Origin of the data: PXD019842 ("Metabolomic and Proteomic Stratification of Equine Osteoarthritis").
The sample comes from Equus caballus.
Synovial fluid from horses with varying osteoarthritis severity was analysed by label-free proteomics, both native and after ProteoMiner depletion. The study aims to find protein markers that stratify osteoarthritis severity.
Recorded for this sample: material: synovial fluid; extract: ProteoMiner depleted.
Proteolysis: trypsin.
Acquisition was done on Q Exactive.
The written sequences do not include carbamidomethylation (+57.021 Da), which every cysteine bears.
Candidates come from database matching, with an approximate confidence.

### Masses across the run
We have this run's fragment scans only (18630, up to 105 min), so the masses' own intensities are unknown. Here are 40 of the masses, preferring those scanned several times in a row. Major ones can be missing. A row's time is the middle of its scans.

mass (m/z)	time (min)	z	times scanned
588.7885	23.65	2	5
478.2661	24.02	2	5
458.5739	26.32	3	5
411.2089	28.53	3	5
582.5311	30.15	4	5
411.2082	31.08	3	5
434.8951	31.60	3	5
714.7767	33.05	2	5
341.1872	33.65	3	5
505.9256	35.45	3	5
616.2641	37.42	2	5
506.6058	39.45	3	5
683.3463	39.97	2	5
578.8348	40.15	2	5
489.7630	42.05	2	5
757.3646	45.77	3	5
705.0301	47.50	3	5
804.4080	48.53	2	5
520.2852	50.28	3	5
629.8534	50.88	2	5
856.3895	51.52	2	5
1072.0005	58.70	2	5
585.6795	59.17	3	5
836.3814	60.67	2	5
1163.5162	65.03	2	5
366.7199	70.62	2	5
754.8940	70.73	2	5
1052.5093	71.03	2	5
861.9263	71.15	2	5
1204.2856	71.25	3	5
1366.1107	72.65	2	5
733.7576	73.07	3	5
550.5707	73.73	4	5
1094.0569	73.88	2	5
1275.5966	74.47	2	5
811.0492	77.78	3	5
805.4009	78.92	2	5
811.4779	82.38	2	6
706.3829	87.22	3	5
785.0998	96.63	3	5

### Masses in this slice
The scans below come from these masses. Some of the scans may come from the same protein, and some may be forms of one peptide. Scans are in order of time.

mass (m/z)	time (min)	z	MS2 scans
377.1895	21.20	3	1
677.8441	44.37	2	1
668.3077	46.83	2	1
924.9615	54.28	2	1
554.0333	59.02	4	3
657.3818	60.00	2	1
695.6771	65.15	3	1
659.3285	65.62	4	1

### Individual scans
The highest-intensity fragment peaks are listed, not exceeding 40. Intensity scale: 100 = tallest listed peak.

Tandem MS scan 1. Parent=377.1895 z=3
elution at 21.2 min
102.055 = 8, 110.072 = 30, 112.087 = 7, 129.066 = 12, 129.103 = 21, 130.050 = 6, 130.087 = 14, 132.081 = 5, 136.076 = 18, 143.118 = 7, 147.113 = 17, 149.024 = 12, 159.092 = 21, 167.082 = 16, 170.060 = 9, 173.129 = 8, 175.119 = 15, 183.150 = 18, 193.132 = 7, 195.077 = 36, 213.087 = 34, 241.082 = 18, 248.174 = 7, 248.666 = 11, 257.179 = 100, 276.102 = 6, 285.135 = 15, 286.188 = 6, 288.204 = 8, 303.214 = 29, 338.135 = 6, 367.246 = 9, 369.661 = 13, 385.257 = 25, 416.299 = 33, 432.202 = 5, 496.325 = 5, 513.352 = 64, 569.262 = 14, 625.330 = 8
Identified fragments: 257.179 is y4++, 513.352 is y4, 195.077 is b2-H2O, 213.087 is b2, 303.214 is y2, 175.119 is y1, 248.666 is y4-NH3++, 112.087 is Imm-R-NH3, 286.188 is y2-NH3, 496.325 is y4-NH3
Ranking:
1. DPM[+15.9949]CPLPKR, probability 0.50
2. DPM[+15.9949]CPPLKR, probability 0.35
The peaks leave doubt about the order of one residue pair.
Source protein: ALMS1 centrosome and basal body associated protein (ALMS1, F7C992), if the peptide is right

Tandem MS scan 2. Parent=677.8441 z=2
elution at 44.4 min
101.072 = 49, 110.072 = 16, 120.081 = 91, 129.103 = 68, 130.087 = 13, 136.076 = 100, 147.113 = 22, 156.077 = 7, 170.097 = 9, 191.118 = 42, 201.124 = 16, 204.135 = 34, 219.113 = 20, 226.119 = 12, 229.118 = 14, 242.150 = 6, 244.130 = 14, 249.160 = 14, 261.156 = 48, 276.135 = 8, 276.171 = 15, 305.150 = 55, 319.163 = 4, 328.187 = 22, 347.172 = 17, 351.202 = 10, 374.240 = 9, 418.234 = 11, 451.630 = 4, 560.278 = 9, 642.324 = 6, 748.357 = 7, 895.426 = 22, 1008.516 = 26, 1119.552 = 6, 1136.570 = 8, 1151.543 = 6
Identified fragments: 120.081 is Imm-F, 129.103 is y1-H2O, 101.072 is Imm-Q, 191.118 is a2, 204.135 is y2, 1008.516 is y9, 147.113 is y1, 895.426 is y8, 219.113 is b2, 347.172 is b3, 130.087 is y1-NH3, 560.278 is y10-NH3++, 1136.570 is y10, 748.357 is y7, 1151.543 is b10, 1119.552 is y10-NH3, 642.324 is y11++, 319.163 is y3
Ranking:
1. AFQLFDRTGDGK, probability 0.99
Source protein: Myosin light polypeptide 6 (MYL6, A0A3Q2LC54)

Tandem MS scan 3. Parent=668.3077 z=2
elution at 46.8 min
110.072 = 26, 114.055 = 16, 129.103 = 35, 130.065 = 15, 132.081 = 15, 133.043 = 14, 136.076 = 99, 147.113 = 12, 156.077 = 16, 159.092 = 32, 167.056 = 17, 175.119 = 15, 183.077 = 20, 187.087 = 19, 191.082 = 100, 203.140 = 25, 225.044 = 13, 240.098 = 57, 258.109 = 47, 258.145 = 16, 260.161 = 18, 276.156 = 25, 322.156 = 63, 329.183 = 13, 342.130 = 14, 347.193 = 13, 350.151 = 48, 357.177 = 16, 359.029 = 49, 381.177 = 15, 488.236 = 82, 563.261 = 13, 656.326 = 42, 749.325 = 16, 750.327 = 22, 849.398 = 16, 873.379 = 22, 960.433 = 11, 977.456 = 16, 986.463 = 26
Identified fragments: 136.076 is Imm-Y, 488.236 is y4, 322.156 is a2, 350.151 is b2, 656.326 is y6, 129.103 is y1-H2O, 159.092 is Imm-W, 986.463 is y9, 276.156 is y2, 873.379 is y8, 258.145 is y2-H2O, 381.177 is PAPD internal, 342.130 is PDE internal, 133.043 is Imm-C(cam), 147.113 is y1
Ranking:
1. YWLGCPAPDEK, probability 0.99
Source protein: Vitronectin (VTN, F6V881)

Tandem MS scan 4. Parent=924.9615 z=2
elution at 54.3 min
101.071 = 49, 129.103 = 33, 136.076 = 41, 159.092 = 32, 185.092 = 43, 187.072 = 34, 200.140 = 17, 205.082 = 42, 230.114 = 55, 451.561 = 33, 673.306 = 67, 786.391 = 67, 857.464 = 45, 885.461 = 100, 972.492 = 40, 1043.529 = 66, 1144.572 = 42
Identified fragments: 885.461 is b7, 786.391 is b6, 673.306 is b5, 1043.529 is b9, 230.114 is TQ internal, 101.071 is Imm-Q, 857.464 is a7, 205.082 is y2, 1144.572 is b10, 972.492 is b8, 187.072 is y2-H2O, 159.092 is Imm-W
Ranking:
1. TWRNDLVSATTTQVADA, probability 0.90
Source protein: Inter-alpha-trypsin inhibitor heavy chain 2 (ITIH2, F7DAF6)

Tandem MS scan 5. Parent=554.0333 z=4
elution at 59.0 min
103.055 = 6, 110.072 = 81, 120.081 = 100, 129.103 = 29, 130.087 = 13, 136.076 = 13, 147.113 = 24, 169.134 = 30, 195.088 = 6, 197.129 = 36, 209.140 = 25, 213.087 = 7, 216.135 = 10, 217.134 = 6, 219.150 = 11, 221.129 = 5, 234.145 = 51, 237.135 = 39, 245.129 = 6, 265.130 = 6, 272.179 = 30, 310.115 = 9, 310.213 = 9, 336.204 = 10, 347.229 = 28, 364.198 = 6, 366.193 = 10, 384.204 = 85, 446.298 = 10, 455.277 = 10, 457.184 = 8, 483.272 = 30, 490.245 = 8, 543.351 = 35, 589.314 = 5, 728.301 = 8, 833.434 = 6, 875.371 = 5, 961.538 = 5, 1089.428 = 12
Identified fragments: 120.081 is Imm-F, 384.204 is b3, 110.072 is Imm-H, 234.145 is y2, 237.135 is VH internal, 197.129 is VP internal, 543.351 is y5, 483.272 is b4, 169.134 is VP-CO internal, 272.179 is y5++, 129.103 is y1-H2O, 347.229 is y3, 209.140 is VH-CO internal, 147.113 is y1, 130.087 is y1-NH3, 219.150 is a2, 216.135 is y2-H2O, 446.298 is y4, 455.277 is a4, 336.204 is VHV internal, 366.193 is b3-H2O, 310.213 is PVI internal, 310.115 is DGH internal, 457.184 is FDGH internal, 213.087 is PD internal, 195.088 is GH internal, 961.538 is y9
Ranking:
1. FVHVPDTFDGHFDGVPVISK, probability 0.90
Source protein: Inter-alpha-trypsin inhibitor heavy chain 2 (ITIH2, F7DAF6)

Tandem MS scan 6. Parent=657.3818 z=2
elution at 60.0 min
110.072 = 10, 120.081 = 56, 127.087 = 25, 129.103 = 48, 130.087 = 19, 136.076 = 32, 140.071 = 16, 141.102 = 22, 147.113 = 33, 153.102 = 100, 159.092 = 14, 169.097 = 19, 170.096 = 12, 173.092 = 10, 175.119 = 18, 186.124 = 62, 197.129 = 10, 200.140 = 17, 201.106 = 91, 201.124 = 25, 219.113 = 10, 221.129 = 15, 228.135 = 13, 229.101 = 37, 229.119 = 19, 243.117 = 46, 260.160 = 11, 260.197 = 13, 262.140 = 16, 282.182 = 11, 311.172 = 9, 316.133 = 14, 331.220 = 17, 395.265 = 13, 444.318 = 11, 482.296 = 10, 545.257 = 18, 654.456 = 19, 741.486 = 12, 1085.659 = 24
Identified fragments: 201.106 is a2, 129.103 is y1-H2O, 229.101 is b2, 147.113 is y1, 1085.659 is y11, 130.087 is y1-NH3, 654.456 is y6, 316.133 is b3, 260.197 is y2, 395.265 is PLAL internal, 741.486 is y7, 282.182 is PLA internal, 444.318 is y4
Ranking:
1. PMSTGVSPLALIK, probability 0.90

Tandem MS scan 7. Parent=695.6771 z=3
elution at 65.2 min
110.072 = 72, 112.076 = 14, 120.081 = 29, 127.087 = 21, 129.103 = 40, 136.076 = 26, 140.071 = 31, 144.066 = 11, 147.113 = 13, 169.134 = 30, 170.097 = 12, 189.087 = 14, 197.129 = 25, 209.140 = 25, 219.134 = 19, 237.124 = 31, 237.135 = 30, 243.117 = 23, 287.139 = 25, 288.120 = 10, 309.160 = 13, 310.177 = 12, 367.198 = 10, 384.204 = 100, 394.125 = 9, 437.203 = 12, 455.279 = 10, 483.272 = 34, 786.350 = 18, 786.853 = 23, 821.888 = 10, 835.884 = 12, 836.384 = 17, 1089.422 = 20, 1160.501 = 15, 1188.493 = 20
Against scan 5, the neutral mass is about 128.09 Da lighter. Shared peaks include that scan's b3 and b4. Shifted by that mass: that scan's y3 to 219.134 (y2 here).
Identified fragments: 384.204 is b3, 110.072 is Imm-H, 483.272 is b4, 120.081 is Imm-F, 786.853 is b14++ isotope, 219.134 is y2, 786.350 is b14++, 836.384 is b15++ isotope, 835.884 is b15++, 455.279 is a4
Ranking:
1. FVHVPDTFDGHFDGVPVIS, probability 0.90
Source protein: Inter-alpha-trypsin inhibitor heavy chain 2 (ITIH2, F7DAF6)

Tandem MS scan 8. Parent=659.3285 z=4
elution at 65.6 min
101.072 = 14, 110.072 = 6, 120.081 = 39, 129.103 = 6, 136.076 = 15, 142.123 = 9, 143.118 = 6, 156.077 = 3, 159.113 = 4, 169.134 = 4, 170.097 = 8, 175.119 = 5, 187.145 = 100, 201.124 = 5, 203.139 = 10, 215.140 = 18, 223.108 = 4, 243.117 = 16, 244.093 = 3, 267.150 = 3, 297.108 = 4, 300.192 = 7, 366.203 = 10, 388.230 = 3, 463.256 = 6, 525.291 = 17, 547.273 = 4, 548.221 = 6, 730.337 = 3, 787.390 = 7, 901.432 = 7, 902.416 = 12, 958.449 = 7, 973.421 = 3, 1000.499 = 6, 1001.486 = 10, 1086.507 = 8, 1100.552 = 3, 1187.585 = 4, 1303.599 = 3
Identified fragments: 187.145 is a2, 120.081 is Imm-F, 215.140 is b2, 525.291 is y4, 101.072 is Imm-Q, 902.416 is y7, 1001.486 is y8, 787.390 is y6, 110.072 is Imm-H, 175.119 is y1, 1187.585 is y10, 1100.552 is y9, 388.230 is y3, 244.093 is DQ internal
Ranking:
1. TILDDLRTEDQFSVVDFN[+0.9840]HNVR, probability 0.90
Source protein: Inter-alpha-trypsin inhibitor heavy chain 2 (ITIH2, F7DAF6)

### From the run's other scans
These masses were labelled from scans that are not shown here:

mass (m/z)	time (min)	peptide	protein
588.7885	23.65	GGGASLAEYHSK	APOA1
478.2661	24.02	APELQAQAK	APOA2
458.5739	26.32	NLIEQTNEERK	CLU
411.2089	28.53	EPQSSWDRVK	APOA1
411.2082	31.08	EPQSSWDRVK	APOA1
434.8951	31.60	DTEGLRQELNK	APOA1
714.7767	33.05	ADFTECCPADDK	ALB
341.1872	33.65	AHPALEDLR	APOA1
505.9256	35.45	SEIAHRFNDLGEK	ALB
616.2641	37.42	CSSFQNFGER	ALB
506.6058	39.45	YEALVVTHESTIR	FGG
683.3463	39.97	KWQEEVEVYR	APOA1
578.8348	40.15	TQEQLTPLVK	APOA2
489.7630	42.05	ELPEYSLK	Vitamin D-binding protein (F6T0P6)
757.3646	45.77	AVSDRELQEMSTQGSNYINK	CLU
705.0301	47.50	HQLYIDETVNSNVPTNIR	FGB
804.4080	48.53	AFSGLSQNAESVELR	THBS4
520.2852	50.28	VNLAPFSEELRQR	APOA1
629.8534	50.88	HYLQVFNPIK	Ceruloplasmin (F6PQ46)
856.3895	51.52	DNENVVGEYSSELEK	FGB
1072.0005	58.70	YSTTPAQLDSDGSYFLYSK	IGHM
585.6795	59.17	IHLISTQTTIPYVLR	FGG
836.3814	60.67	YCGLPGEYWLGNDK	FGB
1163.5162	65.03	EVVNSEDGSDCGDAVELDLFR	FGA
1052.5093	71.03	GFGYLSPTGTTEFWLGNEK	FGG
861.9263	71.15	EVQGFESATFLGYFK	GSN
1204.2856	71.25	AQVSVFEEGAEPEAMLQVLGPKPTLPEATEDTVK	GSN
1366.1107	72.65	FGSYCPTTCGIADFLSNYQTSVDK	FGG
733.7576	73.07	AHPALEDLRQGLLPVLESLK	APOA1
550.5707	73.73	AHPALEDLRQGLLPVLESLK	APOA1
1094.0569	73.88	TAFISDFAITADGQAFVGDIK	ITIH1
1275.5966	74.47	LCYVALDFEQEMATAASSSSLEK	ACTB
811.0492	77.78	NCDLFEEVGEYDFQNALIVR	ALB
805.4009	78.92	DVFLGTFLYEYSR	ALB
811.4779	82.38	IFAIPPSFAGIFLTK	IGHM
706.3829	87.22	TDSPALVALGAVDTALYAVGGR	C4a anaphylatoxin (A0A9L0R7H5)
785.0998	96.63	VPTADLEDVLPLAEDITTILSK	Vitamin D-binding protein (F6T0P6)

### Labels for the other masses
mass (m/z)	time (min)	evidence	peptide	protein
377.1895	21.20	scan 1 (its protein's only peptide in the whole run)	DPM[+15.9949]CPLPKR (uncertain)	ALMS1, if the peptide is right (rests on one peptide)
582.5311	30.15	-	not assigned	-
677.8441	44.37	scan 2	AFQLFDRTGDGK	MYL6
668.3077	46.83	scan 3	YWLGCPAPDEK	VTN
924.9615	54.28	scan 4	TWRNDLVSATTTQVADA	ITIH2
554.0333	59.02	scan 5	FVHVPDTFDGHFDGVPVISK	ITIH2
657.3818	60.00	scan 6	PMSTGVSPLALIK	-
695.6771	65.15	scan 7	FVHVPDTFDGHFDGVPVIS	ITIH2
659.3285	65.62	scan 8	TILDDLRTEDQFSVVDFN[+0.9840]HNVR	ITIH2
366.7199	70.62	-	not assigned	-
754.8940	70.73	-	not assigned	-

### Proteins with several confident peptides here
- Scans 4, 5, 7 and 8: 4 peptides of Inter-alpha-trypsin inhibitor heavy chain 2 (ITIH2, F7DAF6). These scans cover residues 223-242 and 335-373 of its 946 residues.